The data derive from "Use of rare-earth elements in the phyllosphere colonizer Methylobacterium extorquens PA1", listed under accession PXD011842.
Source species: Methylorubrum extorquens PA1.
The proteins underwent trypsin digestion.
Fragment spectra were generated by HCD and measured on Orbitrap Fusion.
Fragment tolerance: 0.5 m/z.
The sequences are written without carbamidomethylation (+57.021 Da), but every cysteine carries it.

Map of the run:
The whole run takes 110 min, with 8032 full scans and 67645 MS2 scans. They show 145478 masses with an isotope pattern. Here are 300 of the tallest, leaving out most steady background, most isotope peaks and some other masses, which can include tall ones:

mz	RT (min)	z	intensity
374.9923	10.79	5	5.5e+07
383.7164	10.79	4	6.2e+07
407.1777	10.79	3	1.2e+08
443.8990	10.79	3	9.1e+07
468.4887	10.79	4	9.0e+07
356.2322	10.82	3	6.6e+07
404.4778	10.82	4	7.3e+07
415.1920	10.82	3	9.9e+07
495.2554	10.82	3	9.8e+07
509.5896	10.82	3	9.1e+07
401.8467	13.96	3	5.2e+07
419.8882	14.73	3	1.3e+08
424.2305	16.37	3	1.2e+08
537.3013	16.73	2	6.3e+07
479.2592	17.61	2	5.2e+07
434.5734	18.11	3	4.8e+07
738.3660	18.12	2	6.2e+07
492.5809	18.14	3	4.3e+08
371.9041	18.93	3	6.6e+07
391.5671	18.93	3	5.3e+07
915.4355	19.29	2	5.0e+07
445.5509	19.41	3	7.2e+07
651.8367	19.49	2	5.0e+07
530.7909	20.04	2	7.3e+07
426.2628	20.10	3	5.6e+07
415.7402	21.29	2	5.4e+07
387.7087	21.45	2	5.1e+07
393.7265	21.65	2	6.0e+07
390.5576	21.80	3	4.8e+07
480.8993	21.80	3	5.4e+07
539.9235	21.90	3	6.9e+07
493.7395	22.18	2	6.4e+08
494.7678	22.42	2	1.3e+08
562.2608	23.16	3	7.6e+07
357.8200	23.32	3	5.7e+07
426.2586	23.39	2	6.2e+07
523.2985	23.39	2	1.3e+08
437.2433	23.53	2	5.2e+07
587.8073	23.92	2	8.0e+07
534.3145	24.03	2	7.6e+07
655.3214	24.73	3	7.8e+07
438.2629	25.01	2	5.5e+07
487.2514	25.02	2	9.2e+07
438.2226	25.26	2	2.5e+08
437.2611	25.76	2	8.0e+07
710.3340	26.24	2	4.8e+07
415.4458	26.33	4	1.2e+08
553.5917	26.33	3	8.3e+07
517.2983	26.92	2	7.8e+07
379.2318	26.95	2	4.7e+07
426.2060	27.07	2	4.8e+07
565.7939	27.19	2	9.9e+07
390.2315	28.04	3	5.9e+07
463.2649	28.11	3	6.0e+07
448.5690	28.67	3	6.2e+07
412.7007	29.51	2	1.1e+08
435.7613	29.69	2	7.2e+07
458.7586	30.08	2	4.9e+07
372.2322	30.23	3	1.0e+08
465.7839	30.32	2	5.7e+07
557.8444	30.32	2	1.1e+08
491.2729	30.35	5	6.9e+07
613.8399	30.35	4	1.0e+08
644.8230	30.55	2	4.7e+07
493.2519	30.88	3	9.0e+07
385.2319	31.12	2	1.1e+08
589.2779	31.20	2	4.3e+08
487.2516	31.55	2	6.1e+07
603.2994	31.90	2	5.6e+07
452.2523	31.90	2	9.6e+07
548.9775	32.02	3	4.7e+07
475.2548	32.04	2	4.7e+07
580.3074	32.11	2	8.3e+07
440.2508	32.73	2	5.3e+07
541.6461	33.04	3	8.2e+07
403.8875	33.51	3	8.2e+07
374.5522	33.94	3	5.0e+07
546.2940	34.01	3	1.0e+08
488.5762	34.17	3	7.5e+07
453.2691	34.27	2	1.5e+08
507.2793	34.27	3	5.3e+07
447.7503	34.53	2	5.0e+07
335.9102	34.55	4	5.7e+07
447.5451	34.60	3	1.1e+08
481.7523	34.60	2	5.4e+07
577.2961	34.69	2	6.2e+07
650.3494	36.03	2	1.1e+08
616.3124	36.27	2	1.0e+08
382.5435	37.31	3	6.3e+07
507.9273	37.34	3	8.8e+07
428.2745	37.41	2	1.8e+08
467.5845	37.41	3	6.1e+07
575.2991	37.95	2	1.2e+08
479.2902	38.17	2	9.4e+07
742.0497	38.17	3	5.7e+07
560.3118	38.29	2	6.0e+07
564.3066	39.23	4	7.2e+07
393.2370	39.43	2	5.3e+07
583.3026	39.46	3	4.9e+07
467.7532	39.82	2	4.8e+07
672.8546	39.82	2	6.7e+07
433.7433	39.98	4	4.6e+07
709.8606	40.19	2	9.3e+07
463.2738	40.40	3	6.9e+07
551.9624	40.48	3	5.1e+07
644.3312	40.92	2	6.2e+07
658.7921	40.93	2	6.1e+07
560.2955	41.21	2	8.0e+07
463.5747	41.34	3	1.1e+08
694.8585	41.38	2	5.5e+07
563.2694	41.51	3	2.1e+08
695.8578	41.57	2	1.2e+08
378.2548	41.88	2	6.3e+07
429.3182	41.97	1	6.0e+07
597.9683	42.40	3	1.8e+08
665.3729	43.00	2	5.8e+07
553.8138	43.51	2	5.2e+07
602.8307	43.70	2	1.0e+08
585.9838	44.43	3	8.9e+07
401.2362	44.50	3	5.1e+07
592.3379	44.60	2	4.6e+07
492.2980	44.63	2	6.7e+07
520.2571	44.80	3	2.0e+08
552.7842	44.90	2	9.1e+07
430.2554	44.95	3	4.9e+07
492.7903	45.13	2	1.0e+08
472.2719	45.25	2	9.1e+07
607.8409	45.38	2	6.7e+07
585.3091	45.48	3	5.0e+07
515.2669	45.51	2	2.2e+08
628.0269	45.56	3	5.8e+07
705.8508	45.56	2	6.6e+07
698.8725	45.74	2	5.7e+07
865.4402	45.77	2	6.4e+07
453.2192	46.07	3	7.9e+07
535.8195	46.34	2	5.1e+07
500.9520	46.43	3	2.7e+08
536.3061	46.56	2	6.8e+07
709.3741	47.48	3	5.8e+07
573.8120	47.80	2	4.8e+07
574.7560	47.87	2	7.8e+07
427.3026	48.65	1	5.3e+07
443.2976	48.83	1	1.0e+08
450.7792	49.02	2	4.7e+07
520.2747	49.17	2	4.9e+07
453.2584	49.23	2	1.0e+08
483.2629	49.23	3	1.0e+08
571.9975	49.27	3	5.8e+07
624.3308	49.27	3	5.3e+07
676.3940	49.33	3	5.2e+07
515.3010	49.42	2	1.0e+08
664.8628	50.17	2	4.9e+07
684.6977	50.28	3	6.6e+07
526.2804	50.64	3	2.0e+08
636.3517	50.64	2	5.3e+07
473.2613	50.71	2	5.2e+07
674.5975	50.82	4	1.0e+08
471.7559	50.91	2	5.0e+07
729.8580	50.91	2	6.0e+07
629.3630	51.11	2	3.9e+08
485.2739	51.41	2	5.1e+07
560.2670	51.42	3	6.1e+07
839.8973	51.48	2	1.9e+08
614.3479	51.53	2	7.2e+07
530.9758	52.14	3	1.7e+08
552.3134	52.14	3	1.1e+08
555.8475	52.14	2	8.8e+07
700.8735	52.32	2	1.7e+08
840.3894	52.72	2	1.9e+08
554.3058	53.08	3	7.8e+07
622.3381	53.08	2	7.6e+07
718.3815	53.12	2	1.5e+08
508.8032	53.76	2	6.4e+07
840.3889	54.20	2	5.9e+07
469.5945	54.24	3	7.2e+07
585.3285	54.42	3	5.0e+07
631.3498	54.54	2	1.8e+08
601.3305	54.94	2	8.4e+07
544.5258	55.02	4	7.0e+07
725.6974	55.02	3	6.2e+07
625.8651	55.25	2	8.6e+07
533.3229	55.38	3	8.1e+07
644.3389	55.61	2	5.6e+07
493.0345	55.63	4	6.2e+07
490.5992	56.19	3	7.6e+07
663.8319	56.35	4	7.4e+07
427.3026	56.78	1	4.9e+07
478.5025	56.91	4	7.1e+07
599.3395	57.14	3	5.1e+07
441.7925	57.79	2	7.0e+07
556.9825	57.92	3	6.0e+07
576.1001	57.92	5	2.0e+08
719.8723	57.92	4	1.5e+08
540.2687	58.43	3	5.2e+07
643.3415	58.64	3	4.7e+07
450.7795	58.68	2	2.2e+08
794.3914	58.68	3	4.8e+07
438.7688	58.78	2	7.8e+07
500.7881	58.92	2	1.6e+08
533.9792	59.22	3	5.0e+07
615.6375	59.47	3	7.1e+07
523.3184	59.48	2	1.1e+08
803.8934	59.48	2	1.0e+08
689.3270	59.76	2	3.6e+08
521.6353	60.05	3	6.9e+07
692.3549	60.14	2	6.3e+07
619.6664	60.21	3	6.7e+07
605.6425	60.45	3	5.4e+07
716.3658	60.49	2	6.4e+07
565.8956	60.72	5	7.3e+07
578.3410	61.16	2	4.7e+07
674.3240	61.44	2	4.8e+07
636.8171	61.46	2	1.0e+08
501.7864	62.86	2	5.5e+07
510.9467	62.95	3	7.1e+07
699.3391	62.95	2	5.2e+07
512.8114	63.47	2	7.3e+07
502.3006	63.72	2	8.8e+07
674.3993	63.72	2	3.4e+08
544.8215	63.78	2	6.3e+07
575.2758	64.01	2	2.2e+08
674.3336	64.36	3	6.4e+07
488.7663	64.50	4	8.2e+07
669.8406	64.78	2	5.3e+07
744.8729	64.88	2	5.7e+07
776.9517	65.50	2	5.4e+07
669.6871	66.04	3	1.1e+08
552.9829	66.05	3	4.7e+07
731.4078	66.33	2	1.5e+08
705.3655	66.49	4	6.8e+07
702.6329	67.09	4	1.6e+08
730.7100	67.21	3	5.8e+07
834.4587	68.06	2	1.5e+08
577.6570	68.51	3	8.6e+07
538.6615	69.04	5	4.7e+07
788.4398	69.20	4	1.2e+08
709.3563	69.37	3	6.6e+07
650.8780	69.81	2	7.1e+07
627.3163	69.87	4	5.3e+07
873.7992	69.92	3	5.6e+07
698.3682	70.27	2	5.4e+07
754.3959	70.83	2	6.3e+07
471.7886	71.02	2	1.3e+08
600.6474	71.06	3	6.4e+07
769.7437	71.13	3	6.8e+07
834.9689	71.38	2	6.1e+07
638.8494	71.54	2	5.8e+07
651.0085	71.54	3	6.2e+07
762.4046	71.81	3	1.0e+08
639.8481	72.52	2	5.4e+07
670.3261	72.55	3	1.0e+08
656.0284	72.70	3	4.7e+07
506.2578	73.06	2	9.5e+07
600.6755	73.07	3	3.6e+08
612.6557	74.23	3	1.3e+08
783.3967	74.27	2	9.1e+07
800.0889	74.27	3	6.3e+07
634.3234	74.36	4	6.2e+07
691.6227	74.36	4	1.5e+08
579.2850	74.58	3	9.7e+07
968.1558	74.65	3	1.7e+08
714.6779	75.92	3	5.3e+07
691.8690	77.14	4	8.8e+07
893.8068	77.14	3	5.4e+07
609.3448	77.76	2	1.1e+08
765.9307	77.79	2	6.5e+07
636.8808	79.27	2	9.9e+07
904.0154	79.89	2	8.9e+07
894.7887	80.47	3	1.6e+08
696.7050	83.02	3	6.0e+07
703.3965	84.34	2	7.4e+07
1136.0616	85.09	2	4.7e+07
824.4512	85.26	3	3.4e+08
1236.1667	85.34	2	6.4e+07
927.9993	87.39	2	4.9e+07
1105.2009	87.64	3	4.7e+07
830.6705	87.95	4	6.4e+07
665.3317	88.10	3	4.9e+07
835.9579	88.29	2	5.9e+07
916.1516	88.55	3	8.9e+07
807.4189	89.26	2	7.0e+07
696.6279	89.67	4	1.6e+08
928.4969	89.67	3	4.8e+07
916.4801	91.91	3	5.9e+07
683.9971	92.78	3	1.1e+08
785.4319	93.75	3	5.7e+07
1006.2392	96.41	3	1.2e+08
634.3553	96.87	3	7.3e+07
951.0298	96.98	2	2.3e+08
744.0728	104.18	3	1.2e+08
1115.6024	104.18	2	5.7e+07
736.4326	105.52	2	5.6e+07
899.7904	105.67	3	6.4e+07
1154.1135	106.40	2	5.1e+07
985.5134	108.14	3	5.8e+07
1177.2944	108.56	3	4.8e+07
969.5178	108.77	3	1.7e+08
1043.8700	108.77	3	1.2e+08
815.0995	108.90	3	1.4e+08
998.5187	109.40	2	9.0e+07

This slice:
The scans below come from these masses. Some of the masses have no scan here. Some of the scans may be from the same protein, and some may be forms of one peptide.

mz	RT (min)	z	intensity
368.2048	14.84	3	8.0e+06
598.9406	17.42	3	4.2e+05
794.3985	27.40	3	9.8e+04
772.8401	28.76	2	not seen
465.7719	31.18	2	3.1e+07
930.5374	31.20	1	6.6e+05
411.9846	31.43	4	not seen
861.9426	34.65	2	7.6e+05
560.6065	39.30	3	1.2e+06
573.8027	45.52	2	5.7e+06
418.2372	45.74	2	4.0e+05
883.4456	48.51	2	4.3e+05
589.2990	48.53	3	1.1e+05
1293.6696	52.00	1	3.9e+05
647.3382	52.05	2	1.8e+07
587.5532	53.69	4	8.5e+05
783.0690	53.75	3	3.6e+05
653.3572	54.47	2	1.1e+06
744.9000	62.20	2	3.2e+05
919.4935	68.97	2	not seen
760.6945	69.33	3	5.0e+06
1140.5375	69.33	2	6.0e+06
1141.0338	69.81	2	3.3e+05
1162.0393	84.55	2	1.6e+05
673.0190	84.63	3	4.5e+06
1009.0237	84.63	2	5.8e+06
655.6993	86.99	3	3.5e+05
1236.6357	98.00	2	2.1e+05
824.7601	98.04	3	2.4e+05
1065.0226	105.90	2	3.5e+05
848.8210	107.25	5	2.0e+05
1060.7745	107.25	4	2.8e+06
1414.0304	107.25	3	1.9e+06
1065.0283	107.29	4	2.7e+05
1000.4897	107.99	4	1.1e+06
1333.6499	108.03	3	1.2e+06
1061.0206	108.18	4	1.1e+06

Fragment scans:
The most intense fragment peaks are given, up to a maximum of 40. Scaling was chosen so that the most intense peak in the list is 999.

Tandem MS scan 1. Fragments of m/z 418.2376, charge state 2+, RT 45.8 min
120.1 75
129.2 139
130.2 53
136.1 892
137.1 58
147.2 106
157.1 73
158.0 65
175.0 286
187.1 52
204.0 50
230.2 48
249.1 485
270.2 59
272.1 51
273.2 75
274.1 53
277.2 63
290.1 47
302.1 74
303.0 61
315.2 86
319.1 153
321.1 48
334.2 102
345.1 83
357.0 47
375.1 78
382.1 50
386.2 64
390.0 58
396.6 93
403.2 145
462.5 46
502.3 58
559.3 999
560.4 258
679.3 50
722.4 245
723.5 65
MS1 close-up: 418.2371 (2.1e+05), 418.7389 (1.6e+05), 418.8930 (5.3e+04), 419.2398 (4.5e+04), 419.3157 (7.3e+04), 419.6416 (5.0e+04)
Peak annotations: 175.0: y(1) +R, 290.1: y(2) +D, 403.2: y(3) +L, 502.3: y(4) +V, 559.3: y(5) +G, 722.4: y(6) +Y, 277.2: b(2) +LY, 334.2: b(3) +G, 157.1: y(1)-H2O, 272.1: y(2)-H2O, 273.2: y(2)-NH3, 386.2: y(3)-NH3, 249.1: a(2), 136.1: Y immonium, 560.4: y(5) iso1, 723.5: y(6) iso1
Plausible peptides:
1. LYGVLDR	99%
Protein: Glutathione S-transferase N-terminal domain-containing protein (KEC54_17340, A0AAX3WDQ3, Methylorubrum extorquens)

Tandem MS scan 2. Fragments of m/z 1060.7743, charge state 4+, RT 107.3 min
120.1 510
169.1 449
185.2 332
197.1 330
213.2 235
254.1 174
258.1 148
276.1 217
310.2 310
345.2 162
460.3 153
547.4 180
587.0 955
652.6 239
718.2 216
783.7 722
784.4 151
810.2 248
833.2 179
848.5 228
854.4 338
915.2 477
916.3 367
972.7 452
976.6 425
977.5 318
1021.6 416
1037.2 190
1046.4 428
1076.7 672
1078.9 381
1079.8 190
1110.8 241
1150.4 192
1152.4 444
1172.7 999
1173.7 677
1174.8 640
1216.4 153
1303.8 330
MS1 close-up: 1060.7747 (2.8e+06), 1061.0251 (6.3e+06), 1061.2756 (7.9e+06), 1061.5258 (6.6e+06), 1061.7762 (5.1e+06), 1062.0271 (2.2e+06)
Peak annotations: 345.2: y(3) +AVR, 460.3: y(4) +D, 547.4: y(5) +S, 848.5: y(8) +TSL, 976.6: y(10) +GA, 1172.7: y(12) +PV, 587.0: y(12)(2+), 1303.8: y(13) +M, 652.6: y(13)(2+), 213.2: b(2) +VL, 310.2: b(3) +P, 1078.9: b(21)(2+), 1152.4: b(22)(2+) +F, 1216.4: b(23)(2+) +Q, 185.2: a(2), 1076.7: b(10)-H2O or y(31)-H2O(3+), 120.1: F immonium, 977.5: y(10) iso1, 1173.7: y(12) iso1
Plausible peptides:
1. VLPVPMMNIVNGGAHADNPIDFQEFMVMPVGATSLSDAVR	90%
Protein: Enolase (eno, A9W6G9, Methylorubrum extorquens)

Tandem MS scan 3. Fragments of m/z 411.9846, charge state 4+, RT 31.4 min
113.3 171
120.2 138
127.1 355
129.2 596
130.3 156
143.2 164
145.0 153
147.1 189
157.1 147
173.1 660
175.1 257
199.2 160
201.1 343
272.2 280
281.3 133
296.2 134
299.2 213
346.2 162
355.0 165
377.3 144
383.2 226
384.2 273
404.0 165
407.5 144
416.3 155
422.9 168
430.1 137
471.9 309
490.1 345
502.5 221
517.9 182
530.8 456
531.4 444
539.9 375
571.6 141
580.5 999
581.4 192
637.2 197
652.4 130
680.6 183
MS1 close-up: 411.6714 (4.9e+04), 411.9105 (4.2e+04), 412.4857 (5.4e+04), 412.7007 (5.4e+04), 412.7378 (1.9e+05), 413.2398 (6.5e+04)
Peak annotations: 147.1: y(1) +K, 346.2: y(3) +QA, 502.5: y(9)(2+), 530.8: y(10)(2+) +G, 580.5: y(11)(2+) +V, 637.2: y(12)(2+) +L, 680.6: y(13)(2+) +S, 173.1: b(2) +GD, 129.2: y(1)-H2O, 145.0: a(2), 407.5: precursor-H2O(4+)
Plausible peptides:
1. GDLSLVGPRPHAVQAK	99%
Protein: Undecaprenyl-phosphate glucose phosphotransferase (KEC54_10490, A0AAX3WMZ3, Methylorubrum extorquens)

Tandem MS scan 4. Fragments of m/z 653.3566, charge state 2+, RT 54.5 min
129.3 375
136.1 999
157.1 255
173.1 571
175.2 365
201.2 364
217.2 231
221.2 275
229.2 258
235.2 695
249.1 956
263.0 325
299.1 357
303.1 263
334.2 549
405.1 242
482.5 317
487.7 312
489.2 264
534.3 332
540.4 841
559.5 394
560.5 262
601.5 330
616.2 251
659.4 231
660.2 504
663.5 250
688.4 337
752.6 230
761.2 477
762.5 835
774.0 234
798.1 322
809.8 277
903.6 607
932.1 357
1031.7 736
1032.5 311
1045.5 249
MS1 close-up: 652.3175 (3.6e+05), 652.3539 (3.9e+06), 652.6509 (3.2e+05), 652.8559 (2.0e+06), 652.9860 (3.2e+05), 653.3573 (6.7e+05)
Peak annotations: no ion series assigned
Plausible peptides: no reliable match

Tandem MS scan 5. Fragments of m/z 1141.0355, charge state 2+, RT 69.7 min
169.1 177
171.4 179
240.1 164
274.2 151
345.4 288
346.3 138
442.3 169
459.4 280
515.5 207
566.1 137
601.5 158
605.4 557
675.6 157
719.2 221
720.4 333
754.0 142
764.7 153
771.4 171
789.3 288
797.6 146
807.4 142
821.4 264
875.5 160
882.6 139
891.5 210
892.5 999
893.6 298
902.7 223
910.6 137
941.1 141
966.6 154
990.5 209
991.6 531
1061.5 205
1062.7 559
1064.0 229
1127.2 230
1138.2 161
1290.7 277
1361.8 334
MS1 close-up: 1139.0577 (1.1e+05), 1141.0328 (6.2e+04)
Peak annotations: 605.4: y(5), 720.4: y(6) +N(+0.98), 821.4: y(7) +T, 892.5: y(8) +A, 991.6: y(9) +V, 1062.7: y(10) +A, 1361.8: y(13) +ADL, 274.2: b(3) +SGE, 807.4: b(8), 875.5: y(8)-NH3, 789.3: b(8)-H2O, 1290.7: b(13) or y(12), 893.6: y(8) iso1
Plausible peptides:
1. SGETEDSTIADLAVATN(+0.98)CGQIK	85%
2. other	15%
Protein: Enolase (eno, A9W6G9, Methylorubrum extorquens)

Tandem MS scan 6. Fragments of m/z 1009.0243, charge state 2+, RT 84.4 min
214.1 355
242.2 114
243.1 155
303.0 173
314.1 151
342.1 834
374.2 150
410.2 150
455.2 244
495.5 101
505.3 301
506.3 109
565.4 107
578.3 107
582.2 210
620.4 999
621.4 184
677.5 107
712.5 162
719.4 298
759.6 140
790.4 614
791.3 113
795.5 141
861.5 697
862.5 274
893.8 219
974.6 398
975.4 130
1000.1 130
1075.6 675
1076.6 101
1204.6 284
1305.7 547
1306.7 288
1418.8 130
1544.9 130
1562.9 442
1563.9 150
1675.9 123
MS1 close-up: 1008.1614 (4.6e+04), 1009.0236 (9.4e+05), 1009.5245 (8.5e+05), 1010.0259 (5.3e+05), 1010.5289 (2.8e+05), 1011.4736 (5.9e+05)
Peak annotations: 303.0: y(2) +QR, 374.2: y(3) +A, 505.3: y(4) +M, 620.4: y(5) +D, 719.4: y(6) +V, 790.4: y(7) +A, 861.5: y(8) +A, 974.6: y(9) +L, 1075.6: y(10) +T, 1204.6: y(11) +E, 1305.7: y(12) +T, 1418.8: y(13) +L, 1562.9: y(15) +GS, 1675.9: y(16) +I, 214.1: b(2) +VN, 342.1: b(3) +Q, 455.2: b(4) +I, 712.5: b(7) +GSL, 1544.9: y(15)-H2O, 893.8: y(17)-H2O(2+), 495.5: b(5)-NH3, 582.2: b(6)-NH3, 795.5: b(8)-H2O, 314.1: a(3), 1000.1: precursor-H2O(2+), 506.3: y(4) iso1, 621.4: y(5) iso1, 791.3: y(7) iso1, 862.5: y(8) iso1, 1076.6: y(10) iso1, 1306.7: y(12) iso1, 1563.9: y(15) iso1
Plausible peptides:
1. VNQIGSLTETLAAVDMAQR	99%
Protein: Enolase (eno, A9W6G9, Methylorubrum extorquens)

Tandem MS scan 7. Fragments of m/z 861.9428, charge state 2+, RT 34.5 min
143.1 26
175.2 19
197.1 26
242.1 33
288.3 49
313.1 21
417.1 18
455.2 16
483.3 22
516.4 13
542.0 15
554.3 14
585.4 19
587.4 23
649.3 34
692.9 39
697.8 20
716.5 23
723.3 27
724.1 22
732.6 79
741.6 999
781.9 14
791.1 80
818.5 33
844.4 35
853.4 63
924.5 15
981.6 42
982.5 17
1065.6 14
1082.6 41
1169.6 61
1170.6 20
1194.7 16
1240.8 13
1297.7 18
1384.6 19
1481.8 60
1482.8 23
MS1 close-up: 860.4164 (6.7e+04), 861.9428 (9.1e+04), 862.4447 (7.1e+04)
Peak annotations: 175.2: y(1) +R, 288.3: y(2) +L, 516.4: y(4) +VE, 587.4: y(5) +A, 716.5: y(6) +E, 924.5: y(8) +AH, 981.6: y(9) +G, 1082.6: y(10) +T, 1169.6: y(11) +S, 649.3: y(13)(2+) +GA, 692.9: y(14)(2+) +S, 1481.8: y(15) +P, 741.6: y(15)(2+), 791.1: y(16)(2+) +V, 143.1: b(2) +AA, 242.1: b(3) +V, 483.3: b(6) +PSG, 554.3: b(7) +A, 1065.6: y(10)-NH3, 732.6: y(15)-H2O(2+), 982.5: y(9) iso1, 1170.6: y(11) iso1, 1482.8: y(15) iso1
Plausible peptides:
1. AAVPSGASTGAHEAVELR	99%
Protein: Enolase (eno, A9W6G9, Methylorubrum extorquens)

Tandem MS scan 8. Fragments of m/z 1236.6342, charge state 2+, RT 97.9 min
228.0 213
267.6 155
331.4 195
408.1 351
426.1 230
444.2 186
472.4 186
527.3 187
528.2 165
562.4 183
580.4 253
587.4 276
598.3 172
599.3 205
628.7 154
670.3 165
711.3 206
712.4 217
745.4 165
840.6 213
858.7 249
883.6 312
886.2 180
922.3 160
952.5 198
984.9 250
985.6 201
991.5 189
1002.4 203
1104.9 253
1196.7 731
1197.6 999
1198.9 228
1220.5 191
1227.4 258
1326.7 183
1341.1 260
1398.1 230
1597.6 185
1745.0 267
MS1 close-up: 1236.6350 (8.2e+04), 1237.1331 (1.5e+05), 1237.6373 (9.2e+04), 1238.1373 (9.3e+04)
Peak annotations: 472.4: y(4), 587.4: y(5) +D, 883.6: y(8) +PAQ, 984.9: y(9) +T, 1196.7: y(11) +PD, 331.4: b(4), 444.2: b(5) +L, 598.3: b(7)-H2O, 711.3: b(8)-H2O, 858.7: b(9)-H2O
Plausible peptides:
1. STAALATLFAEAEPDTPAQDLIAR	90%
Protein: Protein-tyrosine-phosphatase (KEC54_14335, A0A2N9AS16, Methylorubrum extorquens)

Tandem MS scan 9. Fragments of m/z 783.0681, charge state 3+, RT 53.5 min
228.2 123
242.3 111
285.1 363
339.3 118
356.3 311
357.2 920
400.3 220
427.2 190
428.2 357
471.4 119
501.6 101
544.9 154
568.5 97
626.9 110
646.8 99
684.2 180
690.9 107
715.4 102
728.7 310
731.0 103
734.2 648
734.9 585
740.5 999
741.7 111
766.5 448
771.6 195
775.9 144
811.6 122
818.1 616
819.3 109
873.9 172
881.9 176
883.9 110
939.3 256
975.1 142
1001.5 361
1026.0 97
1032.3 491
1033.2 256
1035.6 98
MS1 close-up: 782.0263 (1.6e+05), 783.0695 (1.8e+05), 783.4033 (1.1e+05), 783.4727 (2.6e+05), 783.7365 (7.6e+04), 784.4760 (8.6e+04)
Peak annotations: 1001.5: y(8), 501.6: y(8)(2+), 818.1: y(15)(2+), 939.3: y(17)(2+) +IE, 1032.3: y(19)(2+) +DA, 285.1: b(2) +FH, 400.3: b(3) +D, 471.4: b(4) +A, 357.2: b(6)(2+) +IE, 1035.6: b(10), 734.2: y(13)(2+) or y(20)(3+)
Plausible peptides:
1. FHDAIEPAPGVVLPEREDVEK	90%
Protein: Protein-tyrosine-phosphatase (KEC54_14335, A0A2N9AS16, Methylorubrum extorquens)

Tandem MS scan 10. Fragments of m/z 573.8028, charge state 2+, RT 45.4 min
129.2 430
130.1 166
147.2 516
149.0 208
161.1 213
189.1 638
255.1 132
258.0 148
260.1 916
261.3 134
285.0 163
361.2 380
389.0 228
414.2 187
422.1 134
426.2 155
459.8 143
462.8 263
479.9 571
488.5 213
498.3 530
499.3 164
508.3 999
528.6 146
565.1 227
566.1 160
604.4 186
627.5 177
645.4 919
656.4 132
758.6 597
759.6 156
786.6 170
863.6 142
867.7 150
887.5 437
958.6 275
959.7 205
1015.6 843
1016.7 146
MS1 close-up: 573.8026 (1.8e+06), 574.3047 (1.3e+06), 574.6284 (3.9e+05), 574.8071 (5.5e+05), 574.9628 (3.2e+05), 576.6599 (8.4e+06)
Peak annotations: 147.2: y(1) +K, 361.2: y(3) +TL, 498.3: y(4) +H, 645.4: y(5) +F, 758.6: y(6) +I, 887.5: y(7) +E, 958.6: y(8) +A, 479.9: y(8)(2+), 1015.6: y(9) +G, 508.3: y(9)(2+), 189.1: b(2) +MG, 389.0: b(4) +AE, 786.6: b(7) +IFH, 129.2: y(1)-H2O, 627.5: y(5)-H2O, 161.1: a(2), 260.1: b(3) or y(2), 565.1: precursor-H2O(2+), 499.3: y(4) iso1, 759.6: y(6) iso1, 959.7: y(8) iso1, 1016.7: y(9) iso1
Plausible peptides:
1. MGAEIFHTLK	99%
Protein: Enolase (eno, A9W6G9, Methylorubrum extorquens)

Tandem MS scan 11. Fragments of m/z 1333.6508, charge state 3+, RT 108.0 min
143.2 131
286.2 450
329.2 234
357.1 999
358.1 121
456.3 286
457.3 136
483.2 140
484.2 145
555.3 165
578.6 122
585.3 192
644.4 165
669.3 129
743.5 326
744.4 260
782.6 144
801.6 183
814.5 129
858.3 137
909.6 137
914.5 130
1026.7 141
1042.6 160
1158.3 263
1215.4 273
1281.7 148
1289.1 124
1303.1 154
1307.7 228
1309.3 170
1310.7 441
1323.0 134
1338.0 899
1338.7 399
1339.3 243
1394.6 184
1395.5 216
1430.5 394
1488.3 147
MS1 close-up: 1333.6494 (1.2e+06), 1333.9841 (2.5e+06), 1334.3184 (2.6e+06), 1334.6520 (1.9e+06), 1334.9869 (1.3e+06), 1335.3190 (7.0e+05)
Peak annotations: 585.3: y(5), 743.5: y(7) +GT, 858.3: y(8) +D, 1042.6: y(10) +AL, 578.6: y(11)(2+) +I, 801.6: y(15)(2+), 1215.4: y(23)(2+), 1309.3: y(25)(2+) +GM, 1338.0: y(26)(2+) +G, 1394.6: y(27)(2+) +I, 286.2: b(3) +AVD, 357.1: b(4) +A, 456.3: b(5) +V, 1026.7: b(10), 669.3: y(6)-NH3, 1307.7: b(13)-H2O, 143.2: a(2), 329.2: a(4), 358.1: b(4) iso1
Plausible peptides:
1. AVDAVQSEILDAIGGMDAEDQVAVDEAMIALDGTPNKAR	90%
Protein: Enolase (eno, A9W6G9, Methylorubrum extorquens)

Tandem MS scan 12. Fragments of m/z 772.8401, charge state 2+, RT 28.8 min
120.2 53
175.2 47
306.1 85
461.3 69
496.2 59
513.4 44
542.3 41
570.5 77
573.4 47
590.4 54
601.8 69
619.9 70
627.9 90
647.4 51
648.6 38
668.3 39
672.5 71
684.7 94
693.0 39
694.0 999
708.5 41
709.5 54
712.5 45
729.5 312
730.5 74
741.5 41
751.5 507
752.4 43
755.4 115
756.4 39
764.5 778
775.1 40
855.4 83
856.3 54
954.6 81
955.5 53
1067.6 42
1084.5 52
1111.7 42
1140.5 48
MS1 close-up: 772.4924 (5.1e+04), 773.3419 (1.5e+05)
Peak annotations: 175.2: y(1) +R, 461.3: y(4) +GQT, 590.4: y(5) +E, 647.4: y(6) +G, 694.0: y(12)(2+), 955.5: b(8), 1084.5: b(9) +E, 573.4: y(5)-NH3, 751.5: b(6)-H2O, 1067.6: b(9)-NH3
Plausible peptides:
1. (+43.01)-DGAYRYEGEGQTR	25%
2. other	75%
Protein: Enolase (eno, A9W6G9, Methylorubrum extorquens), if the peptide is right

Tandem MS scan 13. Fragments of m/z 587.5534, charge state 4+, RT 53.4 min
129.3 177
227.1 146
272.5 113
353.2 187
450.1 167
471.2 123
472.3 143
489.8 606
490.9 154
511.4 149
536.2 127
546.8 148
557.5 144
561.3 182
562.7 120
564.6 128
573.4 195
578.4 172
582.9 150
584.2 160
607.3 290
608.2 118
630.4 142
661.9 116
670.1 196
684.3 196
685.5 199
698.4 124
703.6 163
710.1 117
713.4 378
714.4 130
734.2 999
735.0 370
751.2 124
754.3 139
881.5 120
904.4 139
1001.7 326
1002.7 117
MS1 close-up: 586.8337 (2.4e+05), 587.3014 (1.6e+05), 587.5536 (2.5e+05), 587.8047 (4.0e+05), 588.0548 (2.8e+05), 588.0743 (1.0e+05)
Peak annotations: 904.4: y(7), 1001.7: y(8) +P, 607.3: y(10)(2+) +VL, 471.2: b(4), 584.2: b(5) +I, 713.4: b(6) +E, 881.5: b(8) +PA, 472.3: y(4)-H2O, 489.8: b(9)(2+) or y(13)(3+), 734.2: y(13)(2+) or y(20)(3+), 714.4: b(6) iso1, 1002.7: y(8) iso1
Plausible peptides:
1. FHDAIEPAPGVVLPEREDVEK	99%
Protein: Protein-tyrosine-phosphatase (KEC54_14335, A0A2N9AS16, Methylorubrum extorquens)

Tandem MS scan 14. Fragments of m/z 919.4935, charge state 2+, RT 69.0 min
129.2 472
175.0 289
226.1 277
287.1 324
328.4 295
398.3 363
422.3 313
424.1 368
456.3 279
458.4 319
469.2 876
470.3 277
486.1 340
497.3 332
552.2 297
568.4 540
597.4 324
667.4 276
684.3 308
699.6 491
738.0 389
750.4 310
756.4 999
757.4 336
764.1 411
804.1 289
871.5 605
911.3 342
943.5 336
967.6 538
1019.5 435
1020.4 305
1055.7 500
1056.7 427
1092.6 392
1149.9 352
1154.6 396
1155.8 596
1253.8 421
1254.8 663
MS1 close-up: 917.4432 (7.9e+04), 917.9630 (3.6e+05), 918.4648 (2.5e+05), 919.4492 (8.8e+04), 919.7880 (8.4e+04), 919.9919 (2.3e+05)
Peak annotations: 175.0: y(1) +R, 699.6: y(6), 756.4: y(7) +G, 871.5: y(8) +D, 1055.7: y(10) +LA, 1154.6: y(11) +V, 1253.8: y(12) +V, 486.1: b(6), 684.3: b(8) +VV, 967.6: b(11) +VLA, 568.4: b(7)-NH3, 667.4: b(8)-NH3, 469.2: b(6)-NH3 or y(4)-H2O, 757.4: y(7) iso1, 1056.7: y(10) iso1
Plausible peptides:
1. ASGVGNVVVLADGPDLQAR	90%
Protein: ANTAR domain-containing protein (BK022_01320, A0A1S1PAY7, Methylorubrum extorquens)

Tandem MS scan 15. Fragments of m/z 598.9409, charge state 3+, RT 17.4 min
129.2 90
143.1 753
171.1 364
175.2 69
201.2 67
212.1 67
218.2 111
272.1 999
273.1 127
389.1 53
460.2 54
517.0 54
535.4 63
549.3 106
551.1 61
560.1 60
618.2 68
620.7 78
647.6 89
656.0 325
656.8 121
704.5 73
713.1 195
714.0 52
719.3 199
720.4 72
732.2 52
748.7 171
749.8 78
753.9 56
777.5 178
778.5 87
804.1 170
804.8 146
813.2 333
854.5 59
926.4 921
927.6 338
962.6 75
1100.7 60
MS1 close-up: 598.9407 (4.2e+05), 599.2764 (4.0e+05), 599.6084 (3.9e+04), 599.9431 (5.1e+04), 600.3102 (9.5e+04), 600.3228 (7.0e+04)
Peak annotations: 218.2: y(2) +AK, 549.3: y(5) +SED, 777.5: y(7) +PM, 962.6: y(9) +GQ, 656.0: y(12)(2+) +PNH, 713.1: y(13)(2+) +N, 748.7: y(14)(2+) +A, 813.2: y(15)(2+) +E, 171.1: b(2) +AV, 732.2: b(14)(2+), 129.2: y(1)-H2O, 201.2: y(2)-NH3, 804.1: y(15)-H2O(2+), 143.1: a(2), 272.1: a(3), 778.5: y(7) iso1
Plausible peptides:
1. AVEANPNHGQPMSEDAK	99%
Protein: Glutathione S-transferase N-terminal domain-containing protein (KEC54_17340, A0AAX3WDQ3, Methylorubrum extorquens)

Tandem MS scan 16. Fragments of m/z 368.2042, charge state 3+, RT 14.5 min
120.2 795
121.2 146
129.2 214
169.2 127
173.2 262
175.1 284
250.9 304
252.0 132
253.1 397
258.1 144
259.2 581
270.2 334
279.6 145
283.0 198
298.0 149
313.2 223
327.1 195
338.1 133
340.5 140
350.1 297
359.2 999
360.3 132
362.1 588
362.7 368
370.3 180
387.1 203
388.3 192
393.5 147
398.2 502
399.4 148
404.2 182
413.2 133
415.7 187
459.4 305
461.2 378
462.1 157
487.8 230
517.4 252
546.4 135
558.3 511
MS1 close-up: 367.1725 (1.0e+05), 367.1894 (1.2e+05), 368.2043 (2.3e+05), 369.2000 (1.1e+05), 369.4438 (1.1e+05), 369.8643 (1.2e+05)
Peak annotations: 175.1: y(1) +R, 359.2: y(6)(2+), 415.7: y(7)(2+) +L, 459.4: y(8)(2+) +S, 487.8: y(9)(2+) +G
Plausible peptides:
1. QGSLSEAVRR	95%
Protein: Protein-tyrosine-phosphatase (KEC54_14335, A0A2N9AS16, Methylorubrum extorquens)

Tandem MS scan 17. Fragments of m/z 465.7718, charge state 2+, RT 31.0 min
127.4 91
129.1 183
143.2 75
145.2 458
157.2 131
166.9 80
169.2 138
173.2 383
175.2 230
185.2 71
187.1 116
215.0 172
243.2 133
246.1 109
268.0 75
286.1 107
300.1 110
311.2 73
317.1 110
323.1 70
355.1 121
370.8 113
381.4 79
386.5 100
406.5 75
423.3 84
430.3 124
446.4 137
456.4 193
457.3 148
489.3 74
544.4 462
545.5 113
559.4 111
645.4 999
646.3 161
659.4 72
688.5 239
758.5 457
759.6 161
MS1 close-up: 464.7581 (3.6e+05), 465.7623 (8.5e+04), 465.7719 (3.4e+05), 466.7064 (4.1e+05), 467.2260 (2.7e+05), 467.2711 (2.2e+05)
Peak annotations: 175.2: y(1) +R, 246.1: y(2) +A, 430.3: y(4) +IA, 544.4: y(5) +N, 645.4: y(6) +T, 758.5: y(7) +I, 173.2: b(2) +TA, 286.1: b(3) +I, 406.5: y(8)-H2O(2+), 145.2: a(2), 545.5: y(5) iso1, 646.3: y(6) iso1, 759.6: y(7) iso1
Plausible peptides:
1. TAITNIAAR	99%
Protein: Enolase (eno, A9W6G9, Methylorubrum extorquens)

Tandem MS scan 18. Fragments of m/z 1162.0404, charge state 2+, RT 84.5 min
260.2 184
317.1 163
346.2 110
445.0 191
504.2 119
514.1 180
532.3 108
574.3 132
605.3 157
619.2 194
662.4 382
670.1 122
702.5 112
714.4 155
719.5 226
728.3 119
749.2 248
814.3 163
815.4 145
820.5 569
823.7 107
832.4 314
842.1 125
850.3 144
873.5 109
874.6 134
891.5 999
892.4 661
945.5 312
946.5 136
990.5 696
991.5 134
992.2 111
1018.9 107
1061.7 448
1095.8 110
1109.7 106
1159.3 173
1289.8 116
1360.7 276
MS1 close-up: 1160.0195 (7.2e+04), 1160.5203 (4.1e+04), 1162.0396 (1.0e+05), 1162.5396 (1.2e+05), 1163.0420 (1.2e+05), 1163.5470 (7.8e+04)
Peak annotations: 260.2: y(2) +IK, 605.3: y(5) +CGQ, 719.5: y(6) +N, 820.5: y(7) +T, 891.5: y(8) +A, 990.5: y(9) +V, 1061.7: y(10) +A, 1289.8: y(12) +DL, 1360.7: y(13) +A, 317.1: b(3) +(+43.01)-SGE, 662.4: b(6) +TED, 749.2: b(7) +S, 850.3: b(8) +T, 873.5: y(8)-H2O, 832.4: b(8)-H2O, 945.5: b(9)-H2O, 892.4: y(8) iso1, 946.5: b(9)-H2O iso1, 991.5: y(9) iso1
Plausible peptides:
1. (+43.01)-SGETEDSTIADLAVATNCGQIK	80%
2. other	20%
Protein: Enolase (eno, A9W6G9, Methylorubrum extorquens), if the peptide is right

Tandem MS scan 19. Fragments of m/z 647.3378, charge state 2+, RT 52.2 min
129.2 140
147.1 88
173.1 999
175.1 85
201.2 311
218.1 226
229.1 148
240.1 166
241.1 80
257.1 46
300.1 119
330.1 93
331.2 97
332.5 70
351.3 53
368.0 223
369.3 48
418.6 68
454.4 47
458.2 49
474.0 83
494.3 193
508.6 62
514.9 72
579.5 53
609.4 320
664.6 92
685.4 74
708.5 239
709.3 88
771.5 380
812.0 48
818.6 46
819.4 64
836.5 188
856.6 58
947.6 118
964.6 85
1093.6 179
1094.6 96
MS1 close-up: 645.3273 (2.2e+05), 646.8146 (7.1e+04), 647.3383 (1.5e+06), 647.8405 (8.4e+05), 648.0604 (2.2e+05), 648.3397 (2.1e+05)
Peak annotations: 147.1: y(1) +K, 218.1: y(2) +A, 331.2: y(3) +L, 494.3: y(4) +Y, 609.4: y(5) +D, 708.5: y(6) +V, 836.5: y(7) +Q, 964.6: y(8) +Q, 1093.6: y(9) +E, 201.2: b(2) +SI, 330.1: b(3) +E, 458.2: b(4) +Q, 685.4: b(6) +QV, 129.2: y(1)-H2O, 819.4: y(7)-NH3, 947.6: y(8)-NH3, 474.0: y(8)-H2O(2+), 173.1: a(2), 709.3: y(6) iso1, 1094.6: y(9) iso1
Plausible peptides:
1. SIEQQVDYLAK	99%
Protein: Enolase (eno, A9W6G9, Methylorubrum extorquens)

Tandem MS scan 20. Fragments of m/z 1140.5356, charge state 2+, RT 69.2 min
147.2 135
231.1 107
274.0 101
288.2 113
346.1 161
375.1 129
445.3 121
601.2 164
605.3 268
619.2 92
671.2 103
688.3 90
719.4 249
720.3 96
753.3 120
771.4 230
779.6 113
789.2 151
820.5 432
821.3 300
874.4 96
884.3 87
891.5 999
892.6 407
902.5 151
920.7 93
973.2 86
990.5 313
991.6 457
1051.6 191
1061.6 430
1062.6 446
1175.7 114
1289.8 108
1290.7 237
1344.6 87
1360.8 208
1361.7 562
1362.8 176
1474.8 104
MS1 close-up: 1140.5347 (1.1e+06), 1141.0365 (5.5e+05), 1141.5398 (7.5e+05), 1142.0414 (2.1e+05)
Peak annotations: 147.2: y(1) +K, 445.3: y(4) +GQI, 605.3: y(5) +C, 719.4: y(6) +N, 820.5: y(7) +T, 891.5: y(8) +A, 990.5: y(9) +V, 1061.6: y(10) +A, 1289.8: y(12) +DL, 1360.8: y(13) +A, 375.1: b(4), 619.2: b(6) +ED, 991.6: b(10), 1290.7: b(13) +DLA, 874.4: y(8)-NH3, 601.2: b(6)-H2O, 688.3: b(7)-H2O, 789.2: b(8)-H2O, 902.5: b(9)-H2O, 1361.7: a(14), 720.3: y(6) iso1, 892.6: y(8) iso1
Plausible peptides:
1. SGETEDSTIADLAVATNCGQIK	99%
Protein: Enolase (eno, A9W6G9, Methylorubrum extorquens)

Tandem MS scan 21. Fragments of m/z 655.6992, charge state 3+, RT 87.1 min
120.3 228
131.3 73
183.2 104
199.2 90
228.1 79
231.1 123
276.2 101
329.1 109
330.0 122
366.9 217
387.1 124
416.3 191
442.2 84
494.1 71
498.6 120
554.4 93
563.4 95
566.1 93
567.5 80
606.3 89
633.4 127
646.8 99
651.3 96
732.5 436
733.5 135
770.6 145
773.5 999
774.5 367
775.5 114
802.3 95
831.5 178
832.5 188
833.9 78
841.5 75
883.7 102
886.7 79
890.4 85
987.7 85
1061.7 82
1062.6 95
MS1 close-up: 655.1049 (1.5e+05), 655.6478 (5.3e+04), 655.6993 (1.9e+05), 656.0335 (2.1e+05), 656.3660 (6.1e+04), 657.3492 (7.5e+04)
Peak annotations: 276.2: y(2) +TR, 563.4: y(5) +SAE, 773.5: y(7) +PI, 886.7: y(8) +L, 987.7: y(9) +T, 494.1: y(9)(2+), 633.4: b(6), 732.5: b(7) +V, 366.9: b(7)(2+), 831.5: b(8) +V, 416.3: b(8)(2+), 733.5: b(7) iso1, 774.5: y(7) iso1
Plausible peptides:
1. HAPVDLVVFTLPISAETR	90%
Protein: Undecaprenyl-phosphate glucose phosphotransferase (KEC54_10490, A0AAX3WMZ3, Methylorubrum extorquens)

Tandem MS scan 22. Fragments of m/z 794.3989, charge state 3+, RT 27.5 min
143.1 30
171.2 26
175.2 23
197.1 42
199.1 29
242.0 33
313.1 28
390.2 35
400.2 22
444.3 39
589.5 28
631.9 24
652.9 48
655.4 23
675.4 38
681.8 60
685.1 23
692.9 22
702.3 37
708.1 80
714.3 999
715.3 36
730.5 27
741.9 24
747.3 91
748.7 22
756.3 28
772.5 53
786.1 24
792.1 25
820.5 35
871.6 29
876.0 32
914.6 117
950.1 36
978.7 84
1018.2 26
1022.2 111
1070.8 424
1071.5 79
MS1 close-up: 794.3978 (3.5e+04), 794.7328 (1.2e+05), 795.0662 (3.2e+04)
Relative to scan 7, this peptide measures about 658.30 Da heavier. Shared peaks include scan 7's b(2), b(3) and y(1). Shifted by that mass, divided by the ion's charge: that scan's y(13)(2+) to 978.7 (y(19)(2+) here), y(14)(2+) to 1022.2 (y(20)(2+) here), y(15)(2+) to 1070.8 (y(21)(2+) here).
Peak annotations: 175.2: y(1) +R, 390.2: y(3) +KS, 756.3: y(13)(2+), 792.1: y(14)(2+) +A, 820.5: y(15)(2+) +G, 914.6: y(17)(2+) +ST, 950.1: y(18)(2+) +A, 978.7: y(19)(2+) +G, 1022.2: y(20)(2+) +S, 1070.8: y(21)(2+) +P, 714.3: y(21)(3+), 143.1: b(2) +AA, 242.0: b(3) +V, 747.3: y(22)(3+) or y(13)-H2O(2+)
Plausible peptides:
1. AAVPSGASTGAHEAVELRDGDKSR	90%
Protein: Enolase (eno, A9W6G9, Methylorubrum extorquens)

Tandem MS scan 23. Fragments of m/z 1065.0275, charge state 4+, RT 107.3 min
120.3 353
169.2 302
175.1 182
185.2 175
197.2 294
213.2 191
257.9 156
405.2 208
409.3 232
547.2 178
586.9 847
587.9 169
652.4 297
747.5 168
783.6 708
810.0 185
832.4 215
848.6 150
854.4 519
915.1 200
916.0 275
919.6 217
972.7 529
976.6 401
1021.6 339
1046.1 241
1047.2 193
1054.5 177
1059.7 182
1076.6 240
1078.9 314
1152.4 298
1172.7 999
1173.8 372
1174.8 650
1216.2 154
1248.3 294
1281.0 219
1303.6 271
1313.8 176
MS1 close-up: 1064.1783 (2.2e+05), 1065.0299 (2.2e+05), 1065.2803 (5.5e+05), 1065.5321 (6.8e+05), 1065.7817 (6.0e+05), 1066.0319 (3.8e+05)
Peak annotations: 175.1: y(1) +R, 547.2: y(5), 747.5: y(7) +SL, 848.6: y(8) +T, 919.6: y(9) +A, 976.6: y(10) +G, 1172.7: y(12) +PV, 586.9: y(12)(2+), 1303.6: y(13) +M, 652.4: y(13)(2+), 213.2: b(2) +VL, 409.3: b(4) +PV, 916.0: b(18)(2+), 1078.9: b(21)(2+) +PID, 1152.4: b(22)(2+) +F, 1216.2: b(23)(2+) +Q, 1281.0: b(24)(2+) +E, 1076.6: b(10)-H2O, 185.2: a(2), 120.3: F immonium, 1173.8: y(12) iso1
Plausible peptides:
1. VLPVPMMNIVNGGAHADNPIDFQEFM(+15.99)VMPVGATSLSDAVR with an M+1 precursor	55%
2. VLPVPMM(+15.99)NIVNGGAHADNPIDFQEFMVMPVGATSLSDAVR with an M+1 precursor	10%
3. VLPVPM(+15.99)MNIVNGGAHADNPIDFQEFMVMPVGATSLSDAVR with an M+1 precursor	10%
4. VLPVPMMNIVN(+0.98)GGAHADNPIDFQEFM(+15.99)VMPVGATSLSDAVR	5%
5. other	20%
Protein: Enolase (eno, A9W6G9, Methylorubrum extorquens), if the peptide is right

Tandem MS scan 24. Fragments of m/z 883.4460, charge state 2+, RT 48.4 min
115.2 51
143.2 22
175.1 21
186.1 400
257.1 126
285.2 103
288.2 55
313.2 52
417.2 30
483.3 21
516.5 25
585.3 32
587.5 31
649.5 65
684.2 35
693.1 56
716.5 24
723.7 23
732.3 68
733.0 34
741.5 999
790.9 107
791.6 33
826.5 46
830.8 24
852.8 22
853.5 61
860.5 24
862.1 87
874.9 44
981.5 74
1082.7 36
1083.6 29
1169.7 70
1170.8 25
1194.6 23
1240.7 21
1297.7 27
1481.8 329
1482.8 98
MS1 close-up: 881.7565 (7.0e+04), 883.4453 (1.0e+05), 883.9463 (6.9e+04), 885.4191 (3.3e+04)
Compared with scan 7, this peptide measures about 43.01 Da heavier. Shared peaks include scan 7's y(9), y(10), y(11), y(13)(2+), y(14)(2+), y(15), y(15)(2+) and y(16)(2+). Moved by the same mass: scan 7's b(2) to 186.1, b(3) to 285.2.
Peak annotations: 175.1: y(1) +R, 288.2: y(2) +L, 417.2: y(3) +E, 516.5: y(4) +V, 587.5: y(5) +A, 716.5: y(6) +E, 853.5: y(7) +H, 981.5: y(9) +GA, 1082.7: y(10) +T, 1169.7: y(11) +S, 585.3: y(11)(2+), 1240.7: y(12) +A, 1297.7: y(13) +G, 649.5: y(13)(2+), 693.1: y(14)(2+) +S, 1481.8: y(15) +P, 741.5: y(15)(2+), 790.9: y(16)(2+) +V, 826.5: y(17)(2+) +A, 115.2: b(1) +(+43.01)-A, 186.1: b(2) +A, 285.2: b(3) +V, 684.2: b(8), 257.1: a(3), 1083.6: y(10) iso1, 1170.8: y(11) iso1, 1482.8: y(15) iso1
Plausible peptides:
1. (+43.01)-AAVPSGASTGAHEAVELR	85%
2. other	15%
Protein: Enolase (eno, A9W6G9, Methylorubrum extorquens)

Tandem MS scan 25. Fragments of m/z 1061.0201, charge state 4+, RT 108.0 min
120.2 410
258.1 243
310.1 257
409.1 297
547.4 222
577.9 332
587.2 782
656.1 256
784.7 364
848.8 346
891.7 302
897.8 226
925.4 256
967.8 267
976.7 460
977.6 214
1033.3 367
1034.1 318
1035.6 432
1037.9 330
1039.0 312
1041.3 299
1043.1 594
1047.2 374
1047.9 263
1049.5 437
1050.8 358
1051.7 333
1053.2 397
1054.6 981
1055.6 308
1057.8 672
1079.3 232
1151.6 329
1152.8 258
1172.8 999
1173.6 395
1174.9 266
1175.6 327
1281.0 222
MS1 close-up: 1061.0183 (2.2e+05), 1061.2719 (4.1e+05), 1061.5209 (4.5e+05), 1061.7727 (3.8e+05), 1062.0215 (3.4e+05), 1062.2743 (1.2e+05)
Compared with scan 2, this peptide measures about 0.98 Da heavier. The peaks in common include scan 2's b(21)(2+), y(5), y(8), y(10), y(12) and y(12)(2+).
Peak annotations: 547.4: y(5), 848.8: y(8) +TSL, 976.7: y(10) +GA, 1172.8: y(12) +PV, 587.2: y(12)(2+), 1043.1: y(19)(2+), 1079.3: b(21)(2+), 1281.0: b(24)(2+) +FQE, 967.8: y(27)-H2O(3+) or a(9), 120.2: F immonium, 977.6: y(10) iso1, 1173.6: y(12) iso1
Plausible peptides:
1. VLPVPMMNIVN(+0.98)GGAHADNPIDFQEFMVMPVGATSLSDAVR	70%
2. VLPVPMMNIVNGGAHADN(+0.98)PIDFQEFMVMPVGATSLSDAVR	15%
3. other	15%
Protein: Enolase (eno, A9W6G9, Methylorubrum extorquens), if the peptide is right

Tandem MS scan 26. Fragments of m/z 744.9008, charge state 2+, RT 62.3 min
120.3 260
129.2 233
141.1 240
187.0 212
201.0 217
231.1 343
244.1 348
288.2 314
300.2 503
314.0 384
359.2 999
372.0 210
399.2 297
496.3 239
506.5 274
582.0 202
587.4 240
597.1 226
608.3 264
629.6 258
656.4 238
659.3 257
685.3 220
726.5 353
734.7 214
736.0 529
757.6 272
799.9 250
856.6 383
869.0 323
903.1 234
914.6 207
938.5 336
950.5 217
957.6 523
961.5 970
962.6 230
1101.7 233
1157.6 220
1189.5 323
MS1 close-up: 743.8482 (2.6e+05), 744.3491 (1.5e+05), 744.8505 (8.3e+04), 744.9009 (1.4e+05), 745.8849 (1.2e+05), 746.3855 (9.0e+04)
Peak annotations: 359.2: y(3) +PSR, 587.4: y(5) +ID, 757.6: y(7) +AV, 856.6: y(8) +V, 957.6: y(9) +T, 1157.6: y(11) +SL, 231.1: b(2) +TE, 736.0: precursor-H2O(2+)
Plausible peptides:
1. TETSLTVAVIDPSR	99%
Protein: ANTAR domain-containing protein (BK022_01320, A0A1S1PAY7, Methylorubrum extorquens)

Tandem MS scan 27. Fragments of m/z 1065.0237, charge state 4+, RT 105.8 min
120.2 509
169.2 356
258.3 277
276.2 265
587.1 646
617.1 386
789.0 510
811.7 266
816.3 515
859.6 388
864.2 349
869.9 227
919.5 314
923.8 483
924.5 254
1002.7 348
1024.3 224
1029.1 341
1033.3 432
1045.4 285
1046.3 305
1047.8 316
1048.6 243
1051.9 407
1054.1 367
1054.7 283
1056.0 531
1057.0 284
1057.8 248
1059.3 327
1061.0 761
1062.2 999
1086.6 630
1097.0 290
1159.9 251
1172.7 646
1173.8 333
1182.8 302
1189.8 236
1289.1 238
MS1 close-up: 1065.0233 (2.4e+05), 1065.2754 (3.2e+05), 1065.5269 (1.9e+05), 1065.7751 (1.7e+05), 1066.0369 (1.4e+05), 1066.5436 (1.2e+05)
Peak annotations: 919.5: y(9), 1172.7: y(12) +PVG, 587.1: y(12)(2+), 923.8: b(18)(2+), 1029.1: b(20)(2+) +PI, 1086.6: b(21)(2+) +D, 1159.9: b(22)(2+) +F, 1289.1: b(24)(2+) +QE, 120.2: F immonium, 1173.8: y(12) iso1
Plausible peptides:
1. VLPVPMM(+15.99)NIVNGGAHADNPIDFQEFMVMPVGATSLSDAVR with an M+1 precursor	15%
2. VLPVPM(+15.99)MNIVNGGAHADNPIDFQEFMVMPVGATSLSDAVR with an M+1 precursor	15%
3. other	70%
Protein: Enolase (eno, A9W6G9, Methylorubrum extorquens), if the peptide is right

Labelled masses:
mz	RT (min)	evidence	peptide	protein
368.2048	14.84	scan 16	QGSLSEAVRR	Protein-tyrosine-phosphatase (A0A2N9AS16)
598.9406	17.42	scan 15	AVEANPNHGQPMSEDAK	Glutathione S-transferase N-terminal domain-containing protein (A0AAX3WDQ3)
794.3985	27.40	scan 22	AAVPSGASTGAHEAVELRDGDKSR	eno
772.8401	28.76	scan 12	(+43.01)-DGAYRYEGEGQTR (only a guess)	eno, if the peptide is right
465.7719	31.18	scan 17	TAITNIAAR	eno
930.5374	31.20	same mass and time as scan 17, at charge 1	TAITNIAAR	eno
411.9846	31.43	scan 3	GDLSLVGPRPHAVQAK	Undecaprenyl-phosphate glucose phosphotransferase (A0AAX3WMZ3)
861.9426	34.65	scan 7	AAVPSGASTGAHEAVELR	eno
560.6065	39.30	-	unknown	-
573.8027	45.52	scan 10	MGAEIFHTLK	eno
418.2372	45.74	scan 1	LYGVLDR	Glutathione S-transferase N-terminal domain-containing protein (A0AAX3WDQ3)
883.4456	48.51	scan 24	(+43.01)-AAVPSGASTGAHEAVELR	eno
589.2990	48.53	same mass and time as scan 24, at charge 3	(+43.01)-AAVPSGASTGAHEAVELR	eno
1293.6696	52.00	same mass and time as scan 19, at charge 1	SIEQQVDYLAK	eno
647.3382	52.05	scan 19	SIEQQVDYLAK	eno
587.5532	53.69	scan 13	FHDAIEPAPGVVLPEREDVEK	Protein-tyrosine-phosphatase (A0A2N9AS16)
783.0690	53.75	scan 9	FHDAIEPAPGVVLPEREDVEK	Protein-tyrosine-phosphatase (A0A2N9AS16)
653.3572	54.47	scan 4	unknown	-
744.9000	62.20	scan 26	TETSLTVAVIDPSR	ANTAR domain-containing protein (A0A1S1PAY7)
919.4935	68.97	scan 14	ASGVGNVVVLADGPDLQAR	ANTAR domain-containing protein (A0A1S1PAY7)
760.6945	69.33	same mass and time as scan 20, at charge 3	SGETEDSTIADLAVATNCGQIK	eno
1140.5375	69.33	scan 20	SGETEDSTIADLAVATNCGQIK	eno
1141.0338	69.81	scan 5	SGETEDSTIADLAVATN(+0.98)CGQIK	eno
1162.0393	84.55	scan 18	(+43.01)-SGETEDSTIADLAVATNCGQIK (uncertain)	eno, if the peptide is right
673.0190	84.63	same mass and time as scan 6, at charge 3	VNQIGSLTETLAAVDMAQR	eno
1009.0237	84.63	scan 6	VNQIGSLTETLAAVDMAQR	eno
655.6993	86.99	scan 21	HAPVDLVVFTLPISAETR	Undecaprenyl-phosphate glucose phosphotransferase (A0AAX3WMZ3)
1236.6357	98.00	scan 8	STAALATLFAEAEPDTPAQDLIAR	Protein-tyrosine-phosphatase (A0A2N9AS16)
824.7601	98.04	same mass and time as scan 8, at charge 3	STAALATLFAEAEPDTPAQDLIAR	Protein-tyrosine-phosphatase (A0A2N9AS16)
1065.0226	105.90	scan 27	VLPVPMM(+15.99)NIVNGGAHADNPIDFQEFMVMPVGATSLSDAVR with an M+1 precursor (only a guess)	eno, if the peptide is right
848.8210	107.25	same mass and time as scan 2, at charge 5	VLPVPMMNIVNGGAHADNPIDFQEFMVMPVGATSLSDAVR	eno
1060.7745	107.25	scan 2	VLPVPMMNIVNGGAHADNPIDFQEFMVMPVGATSLSDAVR	eno
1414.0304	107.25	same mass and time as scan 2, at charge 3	VLPVPMMNIVNGGAHADNPIDFQEFMVMPVGATSLSDAVR	eno
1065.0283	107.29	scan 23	VLPVPMMNIVNGGAHADNPIDFQEFM(+15.99)VMPVGATSLSDAVR with an M+1 precursor (uncertain)	eno, if the peptide is right
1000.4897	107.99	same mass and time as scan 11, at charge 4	AVDAVQSEILDAIGGMDAEDQVAVDEAMIALDGTPNKAR	eno
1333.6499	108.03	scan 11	AVDAVQSEILDAIGGMDAEDQVAVDEAMIALDGTPNKAR	eno
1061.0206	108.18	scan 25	VLPVPMMNIVN(+0.98)GGAHADNPIDFQEFMVMPVGATSLSDAVR (uncertain)	eno, if the peptide is right

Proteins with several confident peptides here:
- Scans 1 and 15: 2 peptides of Glutathione S-transferase N-terminal domain-containing protein (KEC54_17340, A0AAX3WDQ3, Methylorubrum extorquens). These scans cover residues 140-146 and 206-222 of its 235 residues.
- Scans 2, 5, 6, 7, 10, 11, 17, 19, 20, 22 and 24: 9 peptides of Enolase (eno, A9W6G9, Methylorubrum extorquens). These scans cover residues 2-10, 35-58, 67-105, 141-190, 264-274, 338-356 and 367-388 of its 429 residues. Scans 12, 18, 23, 25 and 27 may belong here too.
- Scans 3 and 21: 2 peptides of Undecaprenyl-phosphate glucose phosphotransferase (KEC54_10490, A0AAX3WMZ3, Methylorubrum extorquens). These scans cover residues 252-269 and 424-439 of its 518 residues.
- Scans 8, 9, 13 and 16: 3 peptides of Protein-tyrosine-phosphatase (KEC54_14335, A0A2N9AS16, Methylorubrum extorquens). These scans cover residues 55-75, 103-126 and 151-160 of its 191 residues.
- Scans 14 and 26: 2 peptides of ANTAR domain-containing protein (BK022_01320, A0A1S1PAY7, Methylorubrum extorquens). These scans cover residues 2-15 and 27-45 of its 195 residues.